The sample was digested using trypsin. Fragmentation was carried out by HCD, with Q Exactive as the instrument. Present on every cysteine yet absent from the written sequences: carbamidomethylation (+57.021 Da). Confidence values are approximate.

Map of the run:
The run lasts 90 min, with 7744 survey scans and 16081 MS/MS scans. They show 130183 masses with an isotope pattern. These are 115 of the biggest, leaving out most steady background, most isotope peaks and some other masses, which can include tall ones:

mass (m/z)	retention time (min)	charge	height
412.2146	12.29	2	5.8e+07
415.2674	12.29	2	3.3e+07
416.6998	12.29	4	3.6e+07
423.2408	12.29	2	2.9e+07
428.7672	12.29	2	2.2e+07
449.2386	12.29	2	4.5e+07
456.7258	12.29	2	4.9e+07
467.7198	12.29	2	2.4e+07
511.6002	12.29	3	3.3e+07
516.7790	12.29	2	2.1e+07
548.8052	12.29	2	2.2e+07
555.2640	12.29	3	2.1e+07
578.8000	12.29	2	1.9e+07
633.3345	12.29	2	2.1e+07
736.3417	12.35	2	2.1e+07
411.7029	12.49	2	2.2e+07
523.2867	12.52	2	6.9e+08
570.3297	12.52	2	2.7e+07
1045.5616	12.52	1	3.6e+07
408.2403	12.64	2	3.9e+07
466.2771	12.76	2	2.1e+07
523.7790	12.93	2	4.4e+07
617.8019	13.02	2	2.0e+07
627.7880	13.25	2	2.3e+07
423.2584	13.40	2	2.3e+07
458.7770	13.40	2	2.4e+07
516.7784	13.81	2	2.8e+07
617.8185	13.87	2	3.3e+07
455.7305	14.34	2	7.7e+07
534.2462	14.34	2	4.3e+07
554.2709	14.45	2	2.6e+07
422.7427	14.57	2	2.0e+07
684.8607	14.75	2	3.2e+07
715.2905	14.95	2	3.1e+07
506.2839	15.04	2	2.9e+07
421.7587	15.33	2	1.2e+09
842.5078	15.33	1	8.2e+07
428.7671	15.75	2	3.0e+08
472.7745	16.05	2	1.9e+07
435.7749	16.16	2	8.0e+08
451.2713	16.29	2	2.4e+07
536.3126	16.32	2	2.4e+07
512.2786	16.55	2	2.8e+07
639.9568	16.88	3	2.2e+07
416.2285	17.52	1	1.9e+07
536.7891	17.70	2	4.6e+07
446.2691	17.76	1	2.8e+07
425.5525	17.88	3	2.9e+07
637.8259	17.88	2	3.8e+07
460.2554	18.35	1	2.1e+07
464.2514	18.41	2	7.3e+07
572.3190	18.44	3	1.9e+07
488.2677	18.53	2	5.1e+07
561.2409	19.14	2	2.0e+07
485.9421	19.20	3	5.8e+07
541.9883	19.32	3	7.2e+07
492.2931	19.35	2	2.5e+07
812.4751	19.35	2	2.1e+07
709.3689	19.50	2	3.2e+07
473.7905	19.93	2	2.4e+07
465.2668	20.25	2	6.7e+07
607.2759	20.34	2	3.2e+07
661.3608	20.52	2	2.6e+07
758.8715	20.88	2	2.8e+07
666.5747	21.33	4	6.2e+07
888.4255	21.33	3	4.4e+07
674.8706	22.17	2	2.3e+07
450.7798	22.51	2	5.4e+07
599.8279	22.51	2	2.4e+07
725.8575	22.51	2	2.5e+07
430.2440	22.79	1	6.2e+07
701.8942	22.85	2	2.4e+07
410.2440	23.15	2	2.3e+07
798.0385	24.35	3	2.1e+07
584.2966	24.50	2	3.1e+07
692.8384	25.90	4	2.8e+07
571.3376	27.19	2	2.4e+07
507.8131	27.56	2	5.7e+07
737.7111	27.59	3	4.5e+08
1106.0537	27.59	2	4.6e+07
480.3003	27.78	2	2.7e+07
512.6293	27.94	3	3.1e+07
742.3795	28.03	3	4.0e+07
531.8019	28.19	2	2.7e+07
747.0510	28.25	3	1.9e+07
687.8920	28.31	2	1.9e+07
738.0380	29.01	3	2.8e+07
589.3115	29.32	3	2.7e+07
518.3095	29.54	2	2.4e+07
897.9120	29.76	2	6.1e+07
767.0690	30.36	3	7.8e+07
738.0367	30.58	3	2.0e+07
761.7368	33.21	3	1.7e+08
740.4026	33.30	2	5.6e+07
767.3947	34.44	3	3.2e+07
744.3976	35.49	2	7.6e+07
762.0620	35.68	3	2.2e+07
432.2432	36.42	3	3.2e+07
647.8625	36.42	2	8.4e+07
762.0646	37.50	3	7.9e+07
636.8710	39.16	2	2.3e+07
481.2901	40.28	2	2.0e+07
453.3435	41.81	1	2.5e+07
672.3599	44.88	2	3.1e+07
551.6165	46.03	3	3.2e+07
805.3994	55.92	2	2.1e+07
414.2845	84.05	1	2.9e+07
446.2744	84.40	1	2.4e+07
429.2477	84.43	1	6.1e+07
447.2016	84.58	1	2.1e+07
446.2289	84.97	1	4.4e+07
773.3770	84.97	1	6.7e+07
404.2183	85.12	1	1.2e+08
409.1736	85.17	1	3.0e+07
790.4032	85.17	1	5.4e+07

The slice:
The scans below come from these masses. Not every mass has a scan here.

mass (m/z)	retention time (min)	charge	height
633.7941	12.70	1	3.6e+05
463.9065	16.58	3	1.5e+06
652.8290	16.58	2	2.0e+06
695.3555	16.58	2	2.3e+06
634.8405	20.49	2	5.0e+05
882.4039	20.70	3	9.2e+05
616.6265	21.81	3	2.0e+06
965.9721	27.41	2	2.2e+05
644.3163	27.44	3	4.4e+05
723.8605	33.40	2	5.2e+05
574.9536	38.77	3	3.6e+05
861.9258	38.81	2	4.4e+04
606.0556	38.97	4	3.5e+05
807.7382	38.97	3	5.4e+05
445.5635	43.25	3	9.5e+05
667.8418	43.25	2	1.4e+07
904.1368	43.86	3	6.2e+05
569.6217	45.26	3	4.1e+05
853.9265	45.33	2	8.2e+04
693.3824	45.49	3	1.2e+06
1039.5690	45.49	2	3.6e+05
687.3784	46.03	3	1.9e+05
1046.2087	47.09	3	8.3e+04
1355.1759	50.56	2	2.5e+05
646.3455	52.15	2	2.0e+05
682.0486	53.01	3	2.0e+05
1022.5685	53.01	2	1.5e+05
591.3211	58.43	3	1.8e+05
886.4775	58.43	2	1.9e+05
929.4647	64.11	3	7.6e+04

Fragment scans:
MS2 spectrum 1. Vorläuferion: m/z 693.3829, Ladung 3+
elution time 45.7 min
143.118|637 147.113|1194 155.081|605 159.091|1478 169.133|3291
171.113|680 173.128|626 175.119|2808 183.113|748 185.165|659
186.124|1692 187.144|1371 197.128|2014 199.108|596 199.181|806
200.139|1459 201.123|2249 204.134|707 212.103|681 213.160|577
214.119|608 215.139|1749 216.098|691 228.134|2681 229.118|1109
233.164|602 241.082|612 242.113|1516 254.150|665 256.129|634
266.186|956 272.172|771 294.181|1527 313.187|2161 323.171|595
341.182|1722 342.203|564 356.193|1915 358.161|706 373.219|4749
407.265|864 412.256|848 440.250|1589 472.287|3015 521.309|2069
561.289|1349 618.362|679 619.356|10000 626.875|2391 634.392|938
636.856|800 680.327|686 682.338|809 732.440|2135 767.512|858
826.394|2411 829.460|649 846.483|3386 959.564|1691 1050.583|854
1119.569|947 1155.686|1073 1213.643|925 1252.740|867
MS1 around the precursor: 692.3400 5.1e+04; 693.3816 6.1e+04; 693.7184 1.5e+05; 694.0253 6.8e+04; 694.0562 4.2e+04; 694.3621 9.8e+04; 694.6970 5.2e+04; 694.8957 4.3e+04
Best hit: SGPVVEEQPPVLNIFVPTR (confidence 99%)
Assignments:
155.081 internal GP
169.133 internal PV-CO
171.113 internal PT-CO
175.119 y_1+
185.165 internal VL-CO
197.128 internal PV
199.108 internal PT
201.123 internal VE-CO
213.160 internal VL
214.119 a_3+
228.134 y_4-NH3++
229.118 internal VE
242.113 b_3+
254.150 internal GPV
294.181 internal PPV
313.187 a_4+
323.171 b_4-H2O+
341.182 b_4+
356.193 y_3-NH3+
358.161 internal VEE
373.219 y_3+
407.265 internal PPVL
412.256 a_5+
440.250 b_5+
472.287 y_4+
521.309 y_9-NH3++
618.362 y_11-NH3++
619.356 y_5+
626.875 y_11++
634.392 internal PPVLNI
680.327 b_7-H2O+
682.338 internal PVVEEQ
732.440 y_6+
826.394 b_8+
829.460 y_7-NH3+
846.483 y_7+
959.564 y_8+
1119.569 b_11+
1155.686 y_10+
1252.740 y_11+

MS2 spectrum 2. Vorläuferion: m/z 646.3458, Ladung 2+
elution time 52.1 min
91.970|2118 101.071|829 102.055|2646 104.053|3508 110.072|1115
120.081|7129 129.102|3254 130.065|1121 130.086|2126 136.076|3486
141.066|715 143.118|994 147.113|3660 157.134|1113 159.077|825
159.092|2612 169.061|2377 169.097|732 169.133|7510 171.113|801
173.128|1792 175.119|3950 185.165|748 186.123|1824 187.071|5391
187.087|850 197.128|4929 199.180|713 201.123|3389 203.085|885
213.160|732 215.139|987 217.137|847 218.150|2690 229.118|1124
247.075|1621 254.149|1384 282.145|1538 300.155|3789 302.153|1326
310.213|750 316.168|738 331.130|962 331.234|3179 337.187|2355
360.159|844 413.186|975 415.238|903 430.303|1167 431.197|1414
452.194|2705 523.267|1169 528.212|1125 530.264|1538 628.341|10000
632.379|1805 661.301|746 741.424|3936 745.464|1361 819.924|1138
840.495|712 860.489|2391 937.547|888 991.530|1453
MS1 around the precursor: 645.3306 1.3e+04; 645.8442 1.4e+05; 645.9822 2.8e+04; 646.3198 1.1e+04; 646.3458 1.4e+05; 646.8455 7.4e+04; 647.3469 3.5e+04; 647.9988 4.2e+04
Best hit: (-17.03)-QGWPVLPLQDR (confidence 90%)
Assignments:
101.071 Q immonium
141.066 a_2+
159.092 W immonium
169.061 b_2+
175.119 y_1+
310.213 internal PVL
452.194 b_4+
628.341 y_5+
741.424 y_6+
840.495 y_7+
937.547 y_8+
Further peaks fit a co-eluting peptide: EGLMDLAMVIAK (2+, m/z 645.84): y_1+ 147.113, b_2+ 187.071, y_2+ 218.150, b_3+ 300.155, y_3+ 331.234, y_4+ 430.303, b_4+ 431.197, y_6+ 632.379, y_7+ 745.464, y_8+ 860.489, y_9+ 991.530

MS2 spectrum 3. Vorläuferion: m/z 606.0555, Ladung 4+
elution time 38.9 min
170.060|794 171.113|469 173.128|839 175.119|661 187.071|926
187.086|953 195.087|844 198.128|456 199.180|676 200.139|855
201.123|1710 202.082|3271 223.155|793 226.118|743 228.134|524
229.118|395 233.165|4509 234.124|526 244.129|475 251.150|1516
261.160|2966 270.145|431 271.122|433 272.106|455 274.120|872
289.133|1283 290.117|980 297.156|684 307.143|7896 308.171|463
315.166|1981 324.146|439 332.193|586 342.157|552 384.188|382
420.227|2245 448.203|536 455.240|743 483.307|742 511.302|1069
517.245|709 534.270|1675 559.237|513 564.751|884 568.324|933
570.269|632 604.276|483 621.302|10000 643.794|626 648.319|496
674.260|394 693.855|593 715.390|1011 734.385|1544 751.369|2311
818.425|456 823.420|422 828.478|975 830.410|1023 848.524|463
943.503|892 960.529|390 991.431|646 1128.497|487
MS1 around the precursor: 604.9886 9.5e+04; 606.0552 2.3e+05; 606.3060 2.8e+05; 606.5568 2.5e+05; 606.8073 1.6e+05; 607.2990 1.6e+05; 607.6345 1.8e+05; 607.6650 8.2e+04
Best hit: FIIHGFIDKGEEDWLSNICK (confidence 99%)
Assignments:
173.128 internal LS-CO
187.071 internal GE
195.087 internal HG
200.139 internal NI-CO
201.123 internal LS
202.082 internal SN
223.155 internal IH-CO
228.134 internal NI
229.118 internal ID
233.165 a_2+
244.129 internal DK
251.150 internal IH
261.160 b_2+
274.120 internal IC
289.133 y_2-H2O+
290.117 y_2-NH3+
297.156 internal KGE-H2O
307.143 y_2+
308.171 internal IHG
315.166 internal KGE
342.157 internal HGF
420.227 y_3+
455.240 internal IHGF
483.307 a_4+
511.302 b_4+
517.245 y_4-NH3+
534.270 y_4+
568.324 b_5+
604.276 y_5-NH3+
621.302 y_5+
693.855 b_12++
715.390 b_6+
734.385 y_6+
751.369 b_13++
828.478 b_7+
943.503 b_8+

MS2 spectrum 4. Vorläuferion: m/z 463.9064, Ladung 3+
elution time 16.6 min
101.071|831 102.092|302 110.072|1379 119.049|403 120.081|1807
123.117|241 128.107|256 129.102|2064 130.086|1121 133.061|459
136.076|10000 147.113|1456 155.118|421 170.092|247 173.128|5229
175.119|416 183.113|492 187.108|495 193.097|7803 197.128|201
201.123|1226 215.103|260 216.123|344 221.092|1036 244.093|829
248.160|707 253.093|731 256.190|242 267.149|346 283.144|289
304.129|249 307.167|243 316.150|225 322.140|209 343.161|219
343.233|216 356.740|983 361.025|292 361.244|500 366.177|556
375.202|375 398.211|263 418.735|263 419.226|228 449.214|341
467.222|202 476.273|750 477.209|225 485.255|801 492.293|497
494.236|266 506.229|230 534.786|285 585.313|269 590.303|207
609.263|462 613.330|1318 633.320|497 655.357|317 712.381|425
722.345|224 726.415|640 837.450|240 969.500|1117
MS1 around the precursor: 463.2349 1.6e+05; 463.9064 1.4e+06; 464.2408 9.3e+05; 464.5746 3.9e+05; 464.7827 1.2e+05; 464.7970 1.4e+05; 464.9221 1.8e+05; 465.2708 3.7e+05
Best hit: GYTVDQIHDLTK (confidence 99%)
Assignments:
101.071 Q immonium
110.072 H immonium
129.102 y_1-H2O+
130.086 y_1-NH3+
136.076 Y immonium
147.113 y_1+
173.128 internal TV-CO
183.113 internal TV-H2O
187.108 internal VD-CO
193.097 a_2+
201.123 internal TV
215.103 internal VD
221.092 b_2+
244.093 internal DQ
248.160 y_2+
253.093 internal HD
304.129 b_3-H2O+
307.167 y_5++
316.150 internal TVD
322.140 b_3+
343.161 internal VDQ
343.233 y_3-H2O+
361.244 y_3+
366.177 internal IHD
418.735 y_7-H2O++
419.226 y_7-NH3++
467.222 internal HDLT
476.273 y_4+
485.255 y_8++
494.236 internal DQIH
506.229 b_9-H2O++
534.786 y_9++
585.313 y_10++
613.330 y_5+
726.415 y_6+
837.450 y_7-NH3+
969.500 y_8+

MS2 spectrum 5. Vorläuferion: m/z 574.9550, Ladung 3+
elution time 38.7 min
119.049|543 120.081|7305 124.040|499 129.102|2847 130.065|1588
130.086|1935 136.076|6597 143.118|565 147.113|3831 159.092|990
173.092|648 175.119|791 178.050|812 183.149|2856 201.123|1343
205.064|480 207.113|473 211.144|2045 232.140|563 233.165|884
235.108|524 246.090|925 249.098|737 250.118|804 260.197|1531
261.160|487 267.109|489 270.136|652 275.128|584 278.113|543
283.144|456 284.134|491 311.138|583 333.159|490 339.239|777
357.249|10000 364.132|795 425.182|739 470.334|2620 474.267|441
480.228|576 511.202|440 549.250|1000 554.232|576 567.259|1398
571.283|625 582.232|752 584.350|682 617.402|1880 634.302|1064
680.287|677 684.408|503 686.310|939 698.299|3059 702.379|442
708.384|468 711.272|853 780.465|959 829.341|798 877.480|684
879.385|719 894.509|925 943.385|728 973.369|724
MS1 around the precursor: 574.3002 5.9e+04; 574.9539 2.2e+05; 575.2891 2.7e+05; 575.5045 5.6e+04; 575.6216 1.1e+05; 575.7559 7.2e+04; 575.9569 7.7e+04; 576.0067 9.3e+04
Best hit: KGM(+15.99)FSMMNYFLPLK (confidence 99%)
Assignments:
120.081 F immonium
129.102 y_1-H2O+
130.086 y_1-NH3+
136.076 Y immonium
147.113 y_1+
183.149 internal LP-CO
205.064 internal GM(+15.99)
207.113 internal FS-CO
211.144 internal LP
233.165 internal FL-CO
235.108 internal FS
246.090 internal MN
250.118 internal NY-CO
260.197 y_2+
261.160 internal FL
275.128 b_5-H2O++
278.113 internal NY
283.144 internal YF-CO
284.134 b_5++
311.138 internal YF
333.159 b_3+
339.239 y_3-H2O+
357.249 y_3+
425.182 internal NYF
470.334 y_4+
480.228 b_4+
549.250 b_5-H2O+
567.259 b_5+
617.402 y_5+
634.302 b_6-CH4SO+
680.287 b_6-H2O+
698.299 b_6+
780.465 y_6+
829.341 b_7+
877.480 y_7-NH3+
879.385 b_8-CH4SO+
894.509 y_7+
943.385 b_8+

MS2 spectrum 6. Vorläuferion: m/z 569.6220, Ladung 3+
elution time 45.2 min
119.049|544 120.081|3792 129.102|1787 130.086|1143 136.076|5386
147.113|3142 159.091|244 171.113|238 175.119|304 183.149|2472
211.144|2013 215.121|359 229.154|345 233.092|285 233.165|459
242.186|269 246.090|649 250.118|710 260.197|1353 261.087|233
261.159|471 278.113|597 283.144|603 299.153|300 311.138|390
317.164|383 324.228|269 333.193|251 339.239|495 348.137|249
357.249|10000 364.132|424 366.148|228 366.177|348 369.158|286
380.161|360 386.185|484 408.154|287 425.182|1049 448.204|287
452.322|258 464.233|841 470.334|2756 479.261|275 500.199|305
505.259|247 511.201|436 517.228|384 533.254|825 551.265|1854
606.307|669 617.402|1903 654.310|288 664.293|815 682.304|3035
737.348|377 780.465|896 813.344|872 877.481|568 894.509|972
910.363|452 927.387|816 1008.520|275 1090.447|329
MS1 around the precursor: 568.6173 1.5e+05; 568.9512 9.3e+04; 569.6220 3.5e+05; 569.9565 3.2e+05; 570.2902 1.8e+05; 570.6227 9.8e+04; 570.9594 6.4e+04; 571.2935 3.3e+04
Relative to scan 5, the neutral mass is about 16.00 Da lighter. The peaks in common include that scan's y_1+, y_2+, y_3+, y_4+, y_5+, y_6+ and y_7+. Shifted by that mass: scan 5's b_3+ to 317.164, b_4+ to 464.233, b_5+ to 551.265, b_6+ to 682.304, b_7+ to 813.344.
Best hit: KGMFSMMNYFLPLK (confidence 99%)
Assignments:
120.081 F immonium
129.102 y_1-H2O+
130.086 y_1-NH3+
136.076 Y immonium
147.113 y_1+
183.149 internal LP-CO
211.144 internal LP
233.165 internal FL-CO
242.186 y_2-H2O+
246.090 internal MN
250.118 internal NY-CO
260.197 y_2+
261.159 internal FL
278.113 internal NY
283.144 internal YF-CO
299.153 b_3-H2O+
311.138 internal YF
317.164 b_3+
324.228 internal LPL
339.239 y_3-H2O+
348.137 internal MFS-H2O
357.249 y_3+
366.148 internal MFS
425.182 internal NYF
452.322 y_4-H2O+
464.233 b_4+
470.334 y_4+
533.254 b_5-H2O+
551.265 b_5+
617.402 y_5+
654.310 a_6+
664.293 b_6-H2O+
682.304 b_6+
780.465 y_6+
813.344 b_7+
877.481 y_7-NH3+
894.509 y_7+
910.363 b_8-NH3+
927.387 b_8+
1008.520 y_8-NH3+
1090.447 b_9+

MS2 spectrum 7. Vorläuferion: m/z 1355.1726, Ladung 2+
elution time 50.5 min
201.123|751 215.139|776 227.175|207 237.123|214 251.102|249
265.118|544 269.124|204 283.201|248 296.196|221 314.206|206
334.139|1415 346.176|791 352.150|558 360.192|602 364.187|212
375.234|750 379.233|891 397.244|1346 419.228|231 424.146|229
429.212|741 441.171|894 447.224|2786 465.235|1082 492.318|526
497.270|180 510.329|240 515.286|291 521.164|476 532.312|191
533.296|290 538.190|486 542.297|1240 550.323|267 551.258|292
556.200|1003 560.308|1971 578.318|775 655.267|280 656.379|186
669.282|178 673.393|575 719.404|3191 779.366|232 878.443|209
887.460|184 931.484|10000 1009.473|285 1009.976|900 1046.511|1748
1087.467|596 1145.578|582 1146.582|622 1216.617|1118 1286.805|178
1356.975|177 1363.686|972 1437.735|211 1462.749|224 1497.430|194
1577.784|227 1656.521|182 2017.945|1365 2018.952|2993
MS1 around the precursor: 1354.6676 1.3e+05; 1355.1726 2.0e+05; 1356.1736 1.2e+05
Best hit: ITYSLLPGNGDDVFAVDPDSGTVTVR selected as M+1 (confidence 55%); else ITYSLLPGN(+0.98)GDDVFAVDPDSGTVTVR (confidence 45%)
Deamidation and a 13C precursor both add about 1 Da.
Assignments, taking the likeliest candidate:
201.123 internal SL
215.139 b_2+
227.175 internal LL
237.123 internal TY-CO
251.102 internal YS
265.118 internal TY
269.124 internal PGN
296.196 internal SLL-H2O
314.206 internal SLL
334.139 internal TYS-H2O
346.176 internal YSL-H2O
352.150 internal TYS
360.192 b_3-H2O+
364.187 internal YSL
375.234 y_3+
441.171 internal PGNGD
447.224 b_4-H2O+
465.235 b_4+
550.323 a_5+
556.200 internal PGNGDD
560.308 b_5-H2O+
578.318 b_5+
673.393 b_6-H2O+
719.404 y_7+
931.484 y_9+
1009.473 y_20++
1009.976 y_20++ isotope
1046.511 y_10+
1145.578 y_11+
1146.582 y_11+ isotope
1216.617 y_12+
1363.686 y_13+
1462.749 y_14+
1577.784 y_15+
2017.945 y_20+
2018.952 y_20+ isotope

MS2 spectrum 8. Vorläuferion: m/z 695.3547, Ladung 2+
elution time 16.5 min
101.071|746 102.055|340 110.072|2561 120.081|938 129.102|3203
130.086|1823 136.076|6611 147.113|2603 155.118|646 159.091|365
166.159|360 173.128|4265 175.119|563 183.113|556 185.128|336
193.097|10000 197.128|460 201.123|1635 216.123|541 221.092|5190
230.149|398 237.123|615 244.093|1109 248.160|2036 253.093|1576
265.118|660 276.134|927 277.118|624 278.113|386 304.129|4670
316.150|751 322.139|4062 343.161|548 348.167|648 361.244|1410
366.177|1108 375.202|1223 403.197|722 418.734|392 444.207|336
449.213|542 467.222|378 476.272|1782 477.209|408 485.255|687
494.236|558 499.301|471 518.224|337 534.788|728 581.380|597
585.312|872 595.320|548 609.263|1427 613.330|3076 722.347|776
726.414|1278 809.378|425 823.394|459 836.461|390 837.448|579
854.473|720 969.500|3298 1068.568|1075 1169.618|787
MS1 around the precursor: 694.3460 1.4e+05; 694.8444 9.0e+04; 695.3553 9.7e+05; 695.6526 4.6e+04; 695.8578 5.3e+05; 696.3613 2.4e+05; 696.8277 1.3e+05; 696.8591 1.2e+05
The same neutral mass as scan 4, at another charge and at about the same time. Shared peaks include that scan's y_3+, y_4+, y_5+, y_6+, y_8+, y_8++, y_9++ and y_10++.
Best hit: GYTVDQIHDLTK (confidence 99%)
Assignments:
101.071 Q immonium
110.072 H immonium
129.102 y_1-H2O+
130.086 y_1-NH3+
136.076 Y immonium
147.113 y_1+
173.128 internal TV-CO
183.113 internal TV-H2O
193.097 a_2+
201.123 internal TV
221.092 b_2+
230.149 y_2-H2O+
237.123 internal YT-CO
244.093 internal DQ
248.160 y_2+
253.093 internal HD
265.118 internal YT
304.129 b_3-H2O+
316.150 internal TVD
322.139 b_3+
343.161 internal VDQ
361.244 y_3+
366.177 internal IHD
403.197 b_4-H2O+
418.734 y_7-H2O++
444.207 internal TVDQ
449.213 b_8-NH3++
467.222 internal HDLT
476.272 y_4+
485.255 y_8++
494.236 internal DQIH
518.224 b_5-H2O+
534.788 y_9++
585.312 y_10++
595.320 y_5-H2O+
613.330 y_5+
726.414 y_6+
836.461 y_7-H2O+
837.448 y_7-NH3+
854.473 y_7+
969.500 y_8+
1068.568 y_9+
1169.618 y_10+

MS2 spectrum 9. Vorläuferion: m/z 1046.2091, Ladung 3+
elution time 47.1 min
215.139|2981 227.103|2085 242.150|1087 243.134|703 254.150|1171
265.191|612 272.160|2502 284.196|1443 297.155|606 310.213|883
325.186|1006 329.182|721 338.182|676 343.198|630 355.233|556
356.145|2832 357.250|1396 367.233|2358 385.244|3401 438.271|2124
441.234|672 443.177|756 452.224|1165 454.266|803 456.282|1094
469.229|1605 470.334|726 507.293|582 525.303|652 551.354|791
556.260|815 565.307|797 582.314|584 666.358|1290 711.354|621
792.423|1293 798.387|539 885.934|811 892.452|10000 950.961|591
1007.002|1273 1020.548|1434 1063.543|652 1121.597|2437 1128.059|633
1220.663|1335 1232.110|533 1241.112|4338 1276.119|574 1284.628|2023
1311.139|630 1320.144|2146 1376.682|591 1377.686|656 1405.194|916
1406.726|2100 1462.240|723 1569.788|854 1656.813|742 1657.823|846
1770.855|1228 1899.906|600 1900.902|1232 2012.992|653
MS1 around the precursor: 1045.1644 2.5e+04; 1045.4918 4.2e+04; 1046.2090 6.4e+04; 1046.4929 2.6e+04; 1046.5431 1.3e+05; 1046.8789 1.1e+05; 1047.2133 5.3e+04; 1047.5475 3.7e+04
Best hit: ITIGLASPEEILENSYGEVTKPETINYR (confidence 99%)
Assignments:
215.139 b_2+
227.103 internal PE
242.150 internal GLA
243.134 internal EI
254.150 internal TIG-H2O
272.160 internal TIG
284.196 internal IGL
310.213 b_3-H2O+
329.182 internal TIN
338.182 y_2+
355.233 internal IGLA
356.145 internal PEE
357.250 a_4+
367.233 b_4-H2O+
385.244 b_4+
441.234 internal PETI
443.177 internal SPEE
452.224 y_3+
469.229 internal PEEI
551.354 b_6-H2O+
565.307 y_4+
582.314 internal PEEIL
666.358 y_5+
711.354 internal PEEILE
885.934 y_15++
892.452 y_7+
1007.002 y_17++
1020.548 y_8+
1063.543 y_18++
1121.597 y_9+
1128.059 y_19++
1220.663 y_10+
1232.110 y_21-H2O++
1241.112 y_21++
1276.119 y_22-NH3++
1284.628 y_22++
1311.139 y_23-H2O++
1320.144 y_23++
1376.682 y_24++
1405.194 y_25++
1406.726 y_12+
1569.788 y_13+
1656.813 y_14+
1657.823 y_14+ isotope
1770.855 y_15+
1899.906 y_16+
1900.902 y_16+ isotope
2012.992 y_17+

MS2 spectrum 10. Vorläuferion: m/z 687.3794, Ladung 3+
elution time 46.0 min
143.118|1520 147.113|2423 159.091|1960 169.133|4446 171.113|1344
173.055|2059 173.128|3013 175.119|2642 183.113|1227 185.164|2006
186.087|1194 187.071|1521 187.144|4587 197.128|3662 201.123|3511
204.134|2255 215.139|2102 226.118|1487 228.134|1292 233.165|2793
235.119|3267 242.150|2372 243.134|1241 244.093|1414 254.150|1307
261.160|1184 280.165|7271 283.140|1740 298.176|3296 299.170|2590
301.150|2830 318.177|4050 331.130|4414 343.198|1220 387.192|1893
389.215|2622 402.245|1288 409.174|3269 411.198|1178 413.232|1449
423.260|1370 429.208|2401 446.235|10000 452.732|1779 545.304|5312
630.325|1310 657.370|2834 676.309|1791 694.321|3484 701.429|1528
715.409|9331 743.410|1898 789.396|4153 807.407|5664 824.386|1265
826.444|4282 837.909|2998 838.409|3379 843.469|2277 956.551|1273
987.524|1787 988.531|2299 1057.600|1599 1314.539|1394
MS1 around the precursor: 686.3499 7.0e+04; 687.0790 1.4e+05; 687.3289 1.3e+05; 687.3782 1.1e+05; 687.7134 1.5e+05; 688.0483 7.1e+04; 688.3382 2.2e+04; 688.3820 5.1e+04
Best hit: IFGM(+15.99)TAGLPVTLQGLVGANGK (confidence 99%)
Assignments:
143.118 internal GL-CO
147.113 y_1+
169.133 internal PV-CO
171.113 internal GL
173.128 internal VT-CO
183.113 internal VT-H2O
186.087 internal QG
187.144 internal TL-CO
197.128 internal PV
201.123 internal VT
204.134 y_2+
215.139 internal TL
228.134 internal VGA
233.165 a_2+
242.150 internal LQ
261.160 b_2+
280.165 internal PVT-H2O
298.176 internal PVT
299.170 internal LQG
301.150 y_3-NH3+
318.177 b_3+
343.198 internal TLQ
389.215 y_4+
429.208 y_5-NH3+
446.235 y_5+
545.304 y_6+
630.325 b_7-CH4SO+
676.309 b_7-H2O+
694.321 b_7+
715.409 y_8+
743.410 b_8-CH4SO+
789.396 b_8-H2O+
807.407 b_8+
826.444 y_9-NH3+
843.469 y_9+
956.551 y_10+
1057.600 y_11+

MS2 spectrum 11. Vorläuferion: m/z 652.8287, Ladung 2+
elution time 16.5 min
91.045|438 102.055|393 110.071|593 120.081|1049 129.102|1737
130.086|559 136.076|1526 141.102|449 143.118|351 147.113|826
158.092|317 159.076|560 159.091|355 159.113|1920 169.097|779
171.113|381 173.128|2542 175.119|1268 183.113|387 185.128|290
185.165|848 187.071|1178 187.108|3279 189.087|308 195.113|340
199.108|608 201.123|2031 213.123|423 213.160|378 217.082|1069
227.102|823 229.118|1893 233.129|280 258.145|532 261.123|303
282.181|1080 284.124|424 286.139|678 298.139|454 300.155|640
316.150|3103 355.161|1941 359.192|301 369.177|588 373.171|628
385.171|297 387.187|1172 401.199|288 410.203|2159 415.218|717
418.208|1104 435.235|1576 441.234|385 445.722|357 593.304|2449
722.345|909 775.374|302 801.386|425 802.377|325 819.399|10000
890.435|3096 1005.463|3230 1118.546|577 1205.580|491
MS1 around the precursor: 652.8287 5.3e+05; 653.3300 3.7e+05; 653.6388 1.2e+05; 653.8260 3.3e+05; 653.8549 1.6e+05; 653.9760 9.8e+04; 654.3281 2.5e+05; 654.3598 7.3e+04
Best hit: VSIN(+0.98)APEGTPYR (confidence 99%)
Assignments:
102.055 E immonium
136.076 Y immonium
158.092 y_1-NH3+
159.076 internal GT
159.113 a_2+
169.097 b_2-H2O+
171.113 internal TP-CO
173.128 internal SI-CO
175.119 y_1+
183.113 internal SI-H2O
187.071 internal N(+0.98)A
187.108 b_2+
199.108 internal TP
201.123 internal SI
227.102 internal PE
229.118 internal IN(+0.98)
233.129 internal PY-CO
261.123 internal PY
282.181 b_3-H2O+
284.124 internal N(+0.98)AP
298.139 internal APE
300.155 internal IN(+0.98)A
316.150 internal SIN(+0.98)
355.161 internal APEG
385.171 internal PEGT
387.187 internal SIN(+0.98)A
401.199 y_7-H2O++
410.203 y_7++
415.218 b_4+
418.208 y_3-NH3+
435.235 y_3+
445.722 y_8++
593.304 y_5+
722.345 y_6+
801.386 y_7-H2O+
802.377 y_7-NH3+
819.399 y_7+
890.435 y_8+
1005.463 y_9+
1118.546 y_10+
1205.580 y_11+

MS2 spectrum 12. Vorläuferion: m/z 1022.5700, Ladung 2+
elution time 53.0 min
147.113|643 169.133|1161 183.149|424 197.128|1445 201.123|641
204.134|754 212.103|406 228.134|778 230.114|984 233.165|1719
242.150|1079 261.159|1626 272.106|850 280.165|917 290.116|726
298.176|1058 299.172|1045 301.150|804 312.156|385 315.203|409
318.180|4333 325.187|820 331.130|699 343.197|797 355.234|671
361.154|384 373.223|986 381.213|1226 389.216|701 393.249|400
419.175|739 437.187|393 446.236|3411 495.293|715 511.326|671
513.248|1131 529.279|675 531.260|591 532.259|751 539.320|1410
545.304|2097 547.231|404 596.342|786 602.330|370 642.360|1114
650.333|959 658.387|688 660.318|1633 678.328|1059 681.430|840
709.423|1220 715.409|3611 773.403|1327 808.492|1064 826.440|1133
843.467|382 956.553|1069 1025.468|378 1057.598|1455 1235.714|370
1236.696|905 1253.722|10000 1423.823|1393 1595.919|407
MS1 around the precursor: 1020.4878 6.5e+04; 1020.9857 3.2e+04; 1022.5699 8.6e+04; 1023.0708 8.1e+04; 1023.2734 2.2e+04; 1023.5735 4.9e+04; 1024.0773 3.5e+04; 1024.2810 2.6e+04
Compared with scan 10, this peptide measures about 15.99 Da lighter. Shared peaks include scan 10's y_2+, y_4+, y_5+, y_6+, y_8+, y_9+, y_10+ and y_11+. Moved by the same mass: that scan's b_7+ to 678.328.
Best hit: IFGMTAGLPVTLQGLVGANGK (confidence 99%)
Assignments:
147.113 y_1+
169.133 internal PV-CO
197.128 internal PV
201.123 internal VT
204.134 y_2+
212.103 internal TAG-H2O
228.134 internal VGA
230.114 internal TAG
233.165 a_2+
242.150 internal LQ
261.159 b_2+
272.106 internal GMT-H2O
280.165 internal PVT-H2O
290.116 internal GMT
298.176 internal PVT
299.172 internal LQG
301.150 y_3-NH3+
318.180 b_3+
325.187 internal TLQ-H2O
343.197 internal TLQ
361.154 internal GMTA
389.216 y_4+
437.187 internal FGMT
446.236 y_5+
532.259 b_5-H2O+
539.320 internal PVTLQ
545.304 y_6+
596.342 internal PVTLQG
650.333 a_7+
658.387 y_7+
660.318 b_7-H2O+
678.328 b_7+
715.409 y_8+
773.403 b_8-H2O+
826.440 y_9-NH3+
843.467 y_9+
956.553 y_10+
1057.598 y_11+
1235.714 y_13-H2O+
1236.696 y_13-NH3+
1253.722 y_13+
1423.823 y_15+
1595.919 y_17+

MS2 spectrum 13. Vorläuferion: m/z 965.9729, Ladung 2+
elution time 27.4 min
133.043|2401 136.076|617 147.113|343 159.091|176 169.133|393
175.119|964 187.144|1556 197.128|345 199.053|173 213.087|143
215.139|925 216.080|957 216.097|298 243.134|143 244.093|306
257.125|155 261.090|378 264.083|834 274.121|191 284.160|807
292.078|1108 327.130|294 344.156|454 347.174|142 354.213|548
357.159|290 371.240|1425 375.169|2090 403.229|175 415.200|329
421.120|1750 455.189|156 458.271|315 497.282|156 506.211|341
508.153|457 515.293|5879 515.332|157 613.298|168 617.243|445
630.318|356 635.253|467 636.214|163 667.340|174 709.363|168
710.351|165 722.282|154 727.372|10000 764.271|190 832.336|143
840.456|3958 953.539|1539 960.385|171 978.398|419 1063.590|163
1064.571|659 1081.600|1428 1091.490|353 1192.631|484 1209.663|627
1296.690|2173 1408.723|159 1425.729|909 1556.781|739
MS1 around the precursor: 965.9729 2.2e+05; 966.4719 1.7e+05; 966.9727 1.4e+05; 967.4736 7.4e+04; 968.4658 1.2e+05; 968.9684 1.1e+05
Best hit: TLCMESQQILPDGSPVR (confidence 99%)
Assignments:
133.043 C(cam) immonium
175.119 y_1+
187.144 a_2+
197.128 b_2-H2O+
213.087 internal PD
215.139 b_2+
216.097 internal SQ
257.125 internal QQ
261.090 internal ME
264.083 internal CM-CO
274.121 internal LC
284.160 internal SPV
292.078 internal CM
344.156 internal SQQ
347.174 a_3+
354.213 y_3-NH3+
357.159 b_3-H2O+
371.240 y_3+
375.169 b_3+
421.120 internal CME
458.271 y_4+
497.282 y_5-H2O+
506.211 b_4+
508.153 internal CMES
515.293 y_5+
613.298 y_6-NH3+
617.243 b_5-H2O+
630.318 y_6+
635.253 b_5+
709.363 y_7-H2O+
710.351 y_7-NH3+
722.282 b_6+
727.372 y_7+
832.336 b_7-H2O+
840.456 y_8+
953.539 y_9+
960.385 b_8-H2O+
978.398 b_8+
1063.590 y_10-H2O+
1064.571 y_10-NH3+
1081.600 y_10+
1091.490 b_9+
1192.631 y_11-NH3+
1209.663 y_11+
1296.690 y_12+
1425.729 y_13+
1556.781 y_14+

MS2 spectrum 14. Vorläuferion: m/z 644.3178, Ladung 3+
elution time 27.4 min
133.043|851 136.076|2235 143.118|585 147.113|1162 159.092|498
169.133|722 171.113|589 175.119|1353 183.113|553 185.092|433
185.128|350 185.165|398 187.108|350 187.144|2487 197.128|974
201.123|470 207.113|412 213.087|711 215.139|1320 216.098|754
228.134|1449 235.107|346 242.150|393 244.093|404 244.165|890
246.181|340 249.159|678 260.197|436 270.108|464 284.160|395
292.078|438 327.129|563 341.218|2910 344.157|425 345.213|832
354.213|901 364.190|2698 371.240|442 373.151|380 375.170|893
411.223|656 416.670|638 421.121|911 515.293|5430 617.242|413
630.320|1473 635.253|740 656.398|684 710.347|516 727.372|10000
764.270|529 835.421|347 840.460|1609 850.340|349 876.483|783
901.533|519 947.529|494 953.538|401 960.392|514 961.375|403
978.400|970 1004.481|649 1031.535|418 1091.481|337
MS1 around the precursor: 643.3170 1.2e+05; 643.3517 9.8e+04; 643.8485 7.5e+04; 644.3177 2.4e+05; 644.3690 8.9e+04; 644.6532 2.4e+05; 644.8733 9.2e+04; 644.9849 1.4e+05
Same neutral mass as scan 13, in a different charge state and at about the same time. The peaks in common include scan 13's b_9+, y_1+, y_3+, y_5+, y_6+, y_7+, y_8+ and y_9+.
Best hit: TLCMESQQILPDGSPVR (confidence 99%)
Assignments:
133.043 C(cam) immonium
175.119 y_1+
185.092 internal SP
187.144 a_2+
197.128 b_2-H2O+
213.087 internal PD
215.139 b_2+
216.098 internal SQ
242.150 internal QI
270.108 internal PDG
284.160 internal SPV
292.078 internal CM
344.157 internal SQQ
354.213 y_3-NH3+
364.190 y_7++
371.240 y_3+
375.170 b_3+
421.121 internal CME
515.293 y_5+
617.242 b_5-H2O+
630.320 y_6+
635.253 b_5+
710.347 y_7-NH3+
727.372 y_7+
840.460 y_8+
850.340 b_7+
953.538 y_9+
960.392 b_8-H2O+
961.375 b_8-NH3+
978.400 b_8+
1091.481 b_9+
Further peaks fit a co-eluting peptide: AGVLAGYPVVDVK (2+, m/z 644.37): y_1+ 147.113, b_3+ 228.134, y_2+ 246.181, b_4+ 341.218, y_6+ 656.398, y_8+ 876.483

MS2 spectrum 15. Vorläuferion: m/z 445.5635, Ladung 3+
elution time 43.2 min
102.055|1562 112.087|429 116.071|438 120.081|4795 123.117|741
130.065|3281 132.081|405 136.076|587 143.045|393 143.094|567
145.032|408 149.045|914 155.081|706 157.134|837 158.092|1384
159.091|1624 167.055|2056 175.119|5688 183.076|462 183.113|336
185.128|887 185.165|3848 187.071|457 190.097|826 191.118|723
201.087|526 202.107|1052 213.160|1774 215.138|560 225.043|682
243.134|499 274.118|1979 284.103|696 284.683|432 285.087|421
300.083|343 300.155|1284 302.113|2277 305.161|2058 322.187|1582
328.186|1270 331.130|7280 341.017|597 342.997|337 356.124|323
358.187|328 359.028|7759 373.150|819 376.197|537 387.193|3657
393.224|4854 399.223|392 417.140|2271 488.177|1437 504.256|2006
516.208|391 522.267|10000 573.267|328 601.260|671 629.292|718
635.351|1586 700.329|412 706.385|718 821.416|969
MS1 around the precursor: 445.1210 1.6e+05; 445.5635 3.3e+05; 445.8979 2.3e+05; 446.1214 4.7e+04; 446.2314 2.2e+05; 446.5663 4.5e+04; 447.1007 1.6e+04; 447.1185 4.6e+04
Best hit: DSIPGMVIEAFR (confidence 90%)
Assignments:
102.055 E immonium
112.087 R-NH3 immonium
120.081 F immonium
158.092 y_1-NH3+
175.119 y_1+
305.161 y_2-NH3+
322.187 y_2+
376.197 y_3-NH3+
393.224 y_3+
504.256 y_4-H2O+
522.267 y_4+
573.267 a_6+
601.260 b_6+
635.351 y_5+
700.329 b_7+

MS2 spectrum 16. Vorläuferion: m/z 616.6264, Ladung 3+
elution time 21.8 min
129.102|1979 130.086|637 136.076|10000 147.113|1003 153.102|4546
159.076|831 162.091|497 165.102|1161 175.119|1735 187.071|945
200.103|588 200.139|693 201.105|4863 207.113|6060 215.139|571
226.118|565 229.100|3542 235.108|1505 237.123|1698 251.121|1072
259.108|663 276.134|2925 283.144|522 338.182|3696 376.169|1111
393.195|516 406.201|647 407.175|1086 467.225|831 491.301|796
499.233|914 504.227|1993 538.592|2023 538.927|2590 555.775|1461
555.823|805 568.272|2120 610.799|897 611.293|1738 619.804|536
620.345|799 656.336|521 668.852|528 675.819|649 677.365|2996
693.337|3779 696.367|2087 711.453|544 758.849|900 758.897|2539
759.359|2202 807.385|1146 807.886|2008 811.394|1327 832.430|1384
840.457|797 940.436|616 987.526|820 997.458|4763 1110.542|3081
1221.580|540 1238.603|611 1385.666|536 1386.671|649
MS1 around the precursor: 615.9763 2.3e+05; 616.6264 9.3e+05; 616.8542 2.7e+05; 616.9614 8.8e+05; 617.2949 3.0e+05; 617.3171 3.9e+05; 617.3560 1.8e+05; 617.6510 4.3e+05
Best hit: YAPMFQIGEDKTEYR (confidence 50%); else YAPMFQLGEDKTEYR (confidence 50%)
The I/L forms fit the peaks equally well.
Assignments, taking the likeliest candidate:
136.076 Y immonium
159.076 internal GE-CO
175.119 y_1+
187.071 internal GE
201.105 internal PM-CO
207.113 a_2+
229.100 internal PM
235.108 b_2+
276.134 internal FQ
338.182 y_2+
376.169 internal PMF
406.201 y_6++
407.175 internal MFQ
467.225 y_3+
499.233 y_8++
504.227 internal PMFQ
538.592 y_13+++
538.927 y_13+++ isotope
555.775 y_9++
568.272 y_4+
610.799 y_10-H2O++
611.293 y_10-NH3++
619.804 y_10++
693.337 y_11++
696.367 y_5+
807.385 y_13++
807.886 y_13++ isotope
811.394 y_6+
940.436 y_7+
997.458 y_8+
1110.542 y_9+
1221.580 y_10-NH3+
1238.603 y_10+
1385.666 y_11+
1386.671 y_11+ isotope

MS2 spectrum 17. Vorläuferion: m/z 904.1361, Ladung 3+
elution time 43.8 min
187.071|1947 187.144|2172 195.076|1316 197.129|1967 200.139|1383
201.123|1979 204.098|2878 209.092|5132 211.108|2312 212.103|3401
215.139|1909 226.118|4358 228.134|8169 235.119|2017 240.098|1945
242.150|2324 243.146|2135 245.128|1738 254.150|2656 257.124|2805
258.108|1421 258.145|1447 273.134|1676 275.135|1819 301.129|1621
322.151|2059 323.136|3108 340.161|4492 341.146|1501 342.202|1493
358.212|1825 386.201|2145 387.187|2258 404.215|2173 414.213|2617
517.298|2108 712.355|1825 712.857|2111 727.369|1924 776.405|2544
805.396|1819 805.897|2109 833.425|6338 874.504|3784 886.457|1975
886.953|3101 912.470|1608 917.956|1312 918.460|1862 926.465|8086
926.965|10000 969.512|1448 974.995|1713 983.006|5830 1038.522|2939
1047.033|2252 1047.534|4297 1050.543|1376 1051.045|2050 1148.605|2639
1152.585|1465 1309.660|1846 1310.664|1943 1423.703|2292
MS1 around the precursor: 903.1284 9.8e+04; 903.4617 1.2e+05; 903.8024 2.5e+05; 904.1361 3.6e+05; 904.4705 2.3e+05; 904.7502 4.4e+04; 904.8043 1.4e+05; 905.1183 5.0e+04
Best hit: LNWPVGIGTPHVQDASYPFLIQEK selected as M+1 (confidence 90%)
Assignments:
200.139 a_2+
211.108 b_2-NH3+
228.134 b_2+
254.150 internal PVG
258.145 y_2-H2O+
358.212 internal PFL
386.201 y_3-H2O+
387.187 y_3-NH3+
404.215 y_3+
414.213 b_3+
517.298 y_4+
874.504 y_7+
886.457 y_15++
886.953 y_15++ isotope
918.460 b_17++
1050.543 y_19++
1051.045 y_19++ isotope
1148.605 y_21++
1310.664 y_11+

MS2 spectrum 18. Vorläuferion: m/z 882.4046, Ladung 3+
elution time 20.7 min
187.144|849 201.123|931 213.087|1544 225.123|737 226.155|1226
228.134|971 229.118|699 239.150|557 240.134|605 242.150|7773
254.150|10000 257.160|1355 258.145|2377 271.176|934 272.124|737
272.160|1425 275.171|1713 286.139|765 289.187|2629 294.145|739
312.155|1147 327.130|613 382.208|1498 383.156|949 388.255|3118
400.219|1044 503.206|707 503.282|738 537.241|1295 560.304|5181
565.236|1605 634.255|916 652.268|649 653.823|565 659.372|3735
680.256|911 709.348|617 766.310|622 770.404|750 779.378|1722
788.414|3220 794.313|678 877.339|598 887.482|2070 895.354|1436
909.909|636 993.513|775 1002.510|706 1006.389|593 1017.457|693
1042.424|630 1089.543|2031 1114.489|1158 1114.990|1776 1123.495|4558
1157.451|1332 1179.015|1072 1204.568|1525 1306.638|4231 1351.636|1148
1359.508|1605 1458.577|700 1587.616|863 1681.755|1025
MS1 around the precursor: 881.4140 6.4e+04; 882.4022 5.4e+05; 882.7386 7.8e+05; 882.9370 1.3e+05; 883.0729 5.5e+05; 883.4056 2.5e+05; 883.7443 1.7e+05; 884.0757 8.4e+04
Best hit: GTLQPDNTHSNEFDSDVEVGDLQK (confidence 99%)
Assignments:
201.123 internal VE-CO
213.087 internal PD
229.118 internal VE
242.150 internal LQ
254.150 b_3-H2O+
257.160 y_2-H2O+
258.145 y_2-NH3+
272.124 internal VGD
272.160 b_3+
275.171 y_2+
286.139 internal EVG
327.130 internal PDN
382.208 b_4-H2O+
388.255 y_3+
400.219 b_4+
503.282 y_4+
560.304 y_5+
565.236 internal PDNTH
652.268 internal PDNTHS
659.372 y_6+
770.404 y_7-H2O+
788.414 y_7+
887.482 y_8+
909.909 y_16++
1002.510 y_9+
1017.457 y_18++
1089.543 y_10+
1114.489 y_20-H2O++
1114.990 y_20-NH3++
1123.495 y_20++
1179.015 y_21-NH3++
1204.568 y_11+
1351.636 y_12+
1681.755 y_15+

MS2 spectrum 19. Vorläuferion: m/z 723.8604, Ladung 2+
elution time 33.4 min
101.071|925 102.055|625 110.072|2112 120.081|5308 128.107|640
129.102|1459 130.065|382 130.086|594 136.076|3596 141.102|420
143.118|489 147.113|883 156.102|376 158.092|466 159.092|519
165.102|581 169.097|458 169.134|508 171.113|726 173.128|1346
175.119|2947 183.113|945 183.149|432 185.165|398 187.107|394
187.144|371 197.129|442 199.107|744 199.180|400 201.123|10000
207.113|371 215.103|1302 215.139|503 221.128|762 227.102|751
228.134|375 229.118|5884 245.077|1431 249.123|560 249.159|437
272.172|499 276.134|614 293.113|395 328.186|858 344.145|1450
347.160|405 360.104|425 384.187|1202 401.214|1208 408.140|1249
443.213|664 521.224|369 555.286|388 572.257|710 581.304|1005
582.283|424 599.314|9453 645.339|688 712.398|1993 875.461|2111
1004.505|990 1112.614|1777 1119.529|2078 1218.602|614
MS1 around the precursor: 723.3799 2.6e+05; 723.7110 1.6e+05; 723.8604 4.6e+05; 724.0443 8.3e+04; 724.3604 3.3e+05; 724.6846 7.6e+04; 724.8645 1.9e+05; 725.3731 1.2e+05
Best hit: DIVDEYIPTPER (confidence 99%)
Assignments:
102.055 E immonium
136.076 Y immonium
158.092 y_1-NH3+
171.113 internal PT-CO
175.119 y_1+
187.107 internal VD-CO
199.107 internal PT
201.123 a_2+
215.103 internal VD
227.102 internal PE
229.118 b_2+
245.077 internal DE
293.113 internal EY
328.186 b_3+
344.145 internal VDE
384.187 y_3-NH3+
401.214 y_3+
408.140 internal DEY
443.213 b_4+
521.224 internal DEYI
572.257 b_5+
581.304 y_5-H2O+
582.283 y_5-NH3+
599.314 y_5+
712.398 y_6+
875.461 y_7+
1004.505 y_8+
1119.529 y_9+
1218.602 y_10+

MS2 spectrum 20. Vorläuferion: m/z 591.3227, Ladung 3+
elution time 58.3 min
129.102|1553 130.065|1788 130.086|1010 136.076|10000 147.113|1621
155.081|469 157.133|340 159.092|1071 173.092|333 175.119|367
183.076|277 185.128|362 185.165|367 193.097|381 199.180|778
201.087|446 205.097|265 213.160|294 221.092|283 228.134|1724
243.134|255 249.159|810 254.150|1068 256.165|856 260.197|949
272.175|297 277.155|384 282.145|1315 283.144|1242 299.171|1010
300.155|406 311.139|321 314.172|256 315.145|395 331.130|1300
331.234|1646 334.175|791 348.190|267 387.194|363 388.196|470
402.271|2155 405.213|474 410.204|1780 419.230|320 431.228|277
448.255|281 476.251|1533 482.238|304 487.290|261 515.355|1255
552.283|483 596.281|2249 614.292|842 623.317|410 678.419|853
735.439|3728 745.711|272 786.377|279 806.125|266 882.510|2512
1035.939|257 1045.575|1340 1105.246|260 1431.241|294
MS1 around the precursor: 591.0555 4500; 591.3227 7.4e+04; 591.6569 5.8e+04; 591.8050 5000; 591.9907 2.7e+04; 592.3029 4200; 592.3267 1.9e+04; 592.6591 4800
Best hit: EAVQWLYFGYLAAIK (confidence 99%)
Assignments:
129.102 y_1-H2O+
130.086 y_1-NH3+
136.076 Y immonium
147.113 y_1+
157.133 internal LA-CO
159.092 W immonium
173.092 a_2+
183.076 b_2-H2O+
185.128 internal LA
193.097 internal GY-CO
201.087 b_2+
205.097 internal FG
221.092 internal GY
228.134 internal VQ
249.159 internal LY-CO
256.165 internal LAA
260.197 y_2+
277.155 internal LY
282.145 b_3-H2O+
283.144 internal YF-CO
299.171 internal AVQ
300.155 b_3+
311.139 internal YF
315.145 internal QW
331.234 y_3+
334.175 internal GYL
348.190 internal YLA
402.271 y_4+
405.213 internal GYLA
410.204 b_4-H2O+
419.230 internal YLAA
515.355 y_5+
596.281 b_5-H2O+
614.292 b_5+
678.419 y_6+
735.439 y_7+
882.510 y_8+
1045.575 y_9+

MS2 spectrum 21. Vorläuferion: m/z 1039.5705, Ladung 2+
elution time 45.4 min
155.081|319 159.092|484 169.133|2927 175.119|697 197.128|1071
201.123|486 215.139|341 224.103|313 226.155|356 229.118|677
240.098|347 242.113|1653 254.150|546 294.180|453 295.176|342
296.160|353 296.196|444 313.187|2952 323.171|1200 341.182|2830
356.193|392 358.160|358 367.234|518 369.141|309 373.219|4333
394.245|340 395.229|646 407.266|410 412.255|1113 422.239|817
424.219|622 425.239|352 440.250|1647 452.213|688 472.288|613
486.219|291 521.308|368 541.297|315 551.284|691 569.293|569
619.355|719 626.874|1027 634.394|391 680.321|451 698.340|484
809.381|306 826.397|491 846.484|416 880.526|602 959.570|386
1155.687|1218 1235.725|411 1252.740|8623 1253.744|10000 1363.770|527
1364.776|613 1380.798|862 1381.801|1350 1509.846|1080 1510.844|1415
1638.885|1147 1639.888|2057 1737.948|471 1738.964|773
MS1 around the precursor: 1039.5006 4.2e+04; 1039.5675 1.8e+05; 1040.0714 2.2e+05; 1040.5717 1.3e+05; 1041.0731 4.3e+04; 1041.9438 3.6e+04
The same neutral mass as scan 1, in a different charge state and at about the same time. Recurring here: scan 1's y_3+, y_4+, y_5+, y_7+, y_8+, y_10+, y_11+ and y_11++.
Best hit: SGPVVEEQPPVLNIFVPTR (confidence 99%)
Assignments:
155.081 internal GP
169.133 internal PV-CO
175.119 y_1+
197.128 internal PV
201.123 internal VE-CO
224.103 b_3-H2O+
229.118 internal VE
242.113 b_3+
254.150 internal GPV
294.180 internal PPV
296.196 internal PVV
313.187 a_4+
323.171 b_4-H2O+
341.182 b_4+
356.193 y_3-NH3+
358.160 internal VEE
373.219 y_3+
407.266 internal PPVL
412.255 a_5+
422.239 b_5-H2O+
425.239 internal PVVE
440.250 b_5+
452.213 internal EQPP
472.288 y_4+
486.219 internal VEEQ
521.308 y_9-NH3++
541.297 a_6+
551.284 b_6-H2O+
569.293 b_6+
619.355 y_5+
626.874 y_11++
634.394 internal PPVLNI
680.321 b_7-H2O+
698.340 b_7+
826.397 b_8+
846.484 y_7+
959.570 y_8+
1155.687 y_10+
1235.725 y_11-NH3+
1252.740 y_11+
1253.744 y_11+ isotope
1363.770 y_12-NH3+
1364.776 y_12-NH3+ isotope
1380.798 y_12+
1381.801 y_12+ isotope
1509.846 y_13+
1510.844 y_13+ isotope
1638.885 y_14+
1639.888 y_14+ isotope
1737.948 y_15+
1738.964 y_15+ isotope

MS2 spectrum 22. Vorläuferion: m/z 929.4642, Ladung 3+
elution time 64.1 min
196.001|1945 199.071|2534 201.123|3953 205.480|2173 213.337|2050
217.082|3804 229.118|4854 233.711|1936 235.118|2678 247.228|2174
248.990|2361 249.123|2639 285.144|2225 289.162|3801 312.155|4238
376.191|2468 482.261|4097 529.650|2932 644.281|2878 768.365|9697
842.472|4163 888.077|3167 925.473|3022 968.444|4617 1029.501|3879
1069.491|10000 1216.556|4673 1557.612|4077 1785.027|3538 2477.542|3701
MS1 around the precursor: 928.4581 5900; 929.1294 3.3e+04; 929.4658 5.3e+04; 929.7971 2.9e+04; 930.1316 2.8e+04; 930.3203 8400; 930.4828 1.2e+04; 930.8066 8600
Best hit: LPSPSLFGNDVIDTLFTAEYQTSNR selected as M+1 (confidence 65%); else LPSPSLFGN(+0.98)DVIDTLFTAEYQTSNR (confidence 20%)
Deamidation and a 13C precursor both add about 1 Da.
Assignments, taking the likeliest candidate:
289.162 y_2+
376.191 y_3+
482.261 b_5+
768.365 y_6+
968.444 y_8+
1069.491 y_9+
1216.556 y_10+

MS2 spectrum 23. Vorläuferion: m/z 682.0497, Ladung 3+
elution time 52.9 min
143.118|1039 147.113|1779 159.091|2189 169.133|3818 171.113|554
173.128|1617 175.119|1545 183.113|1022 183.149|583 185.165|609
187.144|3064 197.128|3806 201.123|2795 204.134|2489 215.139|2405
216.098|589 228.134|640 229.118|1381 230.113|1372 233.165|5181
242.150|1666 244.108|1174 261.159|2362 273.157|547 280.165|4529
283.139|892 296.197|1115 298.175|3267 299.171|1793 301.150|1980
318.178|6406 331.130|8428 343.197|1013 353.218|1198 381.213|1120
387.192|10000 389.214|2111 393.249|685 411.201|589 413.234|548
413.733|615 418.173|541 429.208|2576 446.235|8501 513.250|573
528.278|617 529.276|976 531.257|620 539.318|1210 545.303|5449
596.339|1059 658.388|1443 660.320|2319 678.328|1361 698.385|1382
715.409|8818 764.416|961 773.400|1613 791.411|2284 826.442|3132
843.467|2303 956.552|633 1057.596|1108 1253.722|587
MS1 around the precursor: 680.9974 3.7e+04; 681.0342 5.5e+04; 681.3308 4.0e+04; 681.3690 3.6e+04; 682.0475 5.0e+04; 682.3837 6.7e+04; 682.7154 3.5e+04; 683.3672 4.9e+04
Same neutral mass as scan 12, at another charge and at about the same time. Recurring here: scan 12's y_5+, y_6+, y_7+, y_8+, y_9+, y_10+, y_11+ and y_13+.
Best hit: IFGMTAGLPVTLQGLVGANGK (confidence 99%)
Assignments:
143.118 internal GL-CO
147.113 y_1+
169.133 internal PV-CO
171.113 internal GL
173.128 internal VT-CO
183.113 internal VT-H2O
187.144 internal TL-CO
197.128 internal PV
201.123 internal VT
204.134 y_2+
215.139 internal TL
228.134 internal VGA
230.113 internal TAG
233.165 a_2+
242.150 internal LQ
261.159 b_2+
273.157 y_6++
280.165 internal PVT-H2O
298.175 internal PVT
299.171 internal LQG
301.150 y_3-NH3+
318.178 b_3+
343.197 internal TLQ
389.214 y_4+
429.208 y_5-NH3+
446.235 y_5+
528.278 y_6-NH3+
539.318 internal PVTLQ
545.303 y_6+
596.339 internal PVTLQG
658.388 y_7+
660.320 b_7-H2O+
678.328 b_7+
698.385 y_8-NH3+
715.409 y_8+
773.400 b_8-H2O+
791.411 b_8+
826.442 y_9-NH3+
843.467 y_9+
956.552 y_10+
1057.596 y_11+
1253.722 y_13+

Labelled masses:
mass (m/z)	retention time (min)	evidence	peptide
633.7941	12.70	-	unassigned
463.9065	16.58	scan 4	GYTVDQIHDLTK
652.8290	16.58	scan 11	VSIN(+0.98)APEGTPYR
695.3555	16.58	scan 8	GYTVDQIHDLTK
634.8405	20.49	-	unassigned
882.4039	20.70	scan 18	GTLQPDNTHSNEFDSDVEVGDLQK
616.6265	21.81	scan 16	YAPMFQIGEDKTEYR (I or L uncertain)
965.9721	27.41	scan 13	TLCMESQQILPDGSPVR
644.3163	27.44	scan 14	TLCMESQQILPDGSPVR
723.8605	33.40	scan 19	DIVDEYIPTPER
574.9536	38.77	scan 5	KGM(+15.99)FSMMNYFLPLK
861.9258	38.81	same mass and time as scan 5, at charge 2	KGM(+15.99)FSMMNYFLPLK
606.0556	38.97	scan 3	FIIHGFIDKGEEDWLSNICK
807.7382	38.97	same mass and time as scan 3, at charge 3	FIIHGFIDKGEEDWLSNICK
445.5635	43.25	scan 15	DSIPGMVIEAFR
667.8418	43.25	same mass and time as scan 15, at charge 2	DSIPGMVIEAFR
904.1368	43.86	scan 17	LNWPVGIGTPHVQDASYPFLIQEK selected as M+1
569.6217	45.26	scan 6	KGMFSMMNYFLPLK
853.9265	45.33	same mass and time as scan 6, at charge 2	KGMFSMMNYFLPLK
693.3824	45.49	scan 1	SGPVVEEQPPVLNIFVPTR
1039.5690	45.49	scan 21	SGPVVEEQPPVLNIFVPTR
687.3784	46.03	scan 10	IFGM(+15.99)TAGLPVTLQGLVGANGK
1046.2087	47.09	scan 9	ITIGLASPEEILENSYGEVTKPETINYR
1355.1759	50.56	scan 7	ITYSLLPGNGDDVFAVDPDSGTVTVR selected as M+1 (uncertain)
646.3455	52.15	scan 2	(-17.03)-QGWPVLPLQDR
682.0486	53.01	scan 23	IFGMTAGLPVTLQGLVGANGK
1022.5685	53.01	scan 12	IFGMTAGLPVTLQGLVGANGK
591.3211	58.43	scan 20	EAVQWLYFGYLAAIK
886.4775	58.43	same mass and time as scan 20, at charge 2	EAVQWLYFGYLAAIK
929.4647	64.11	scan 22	LPSPSLFGNDVIDTLFTAEYQTSNR selected as M+1 (uncertain)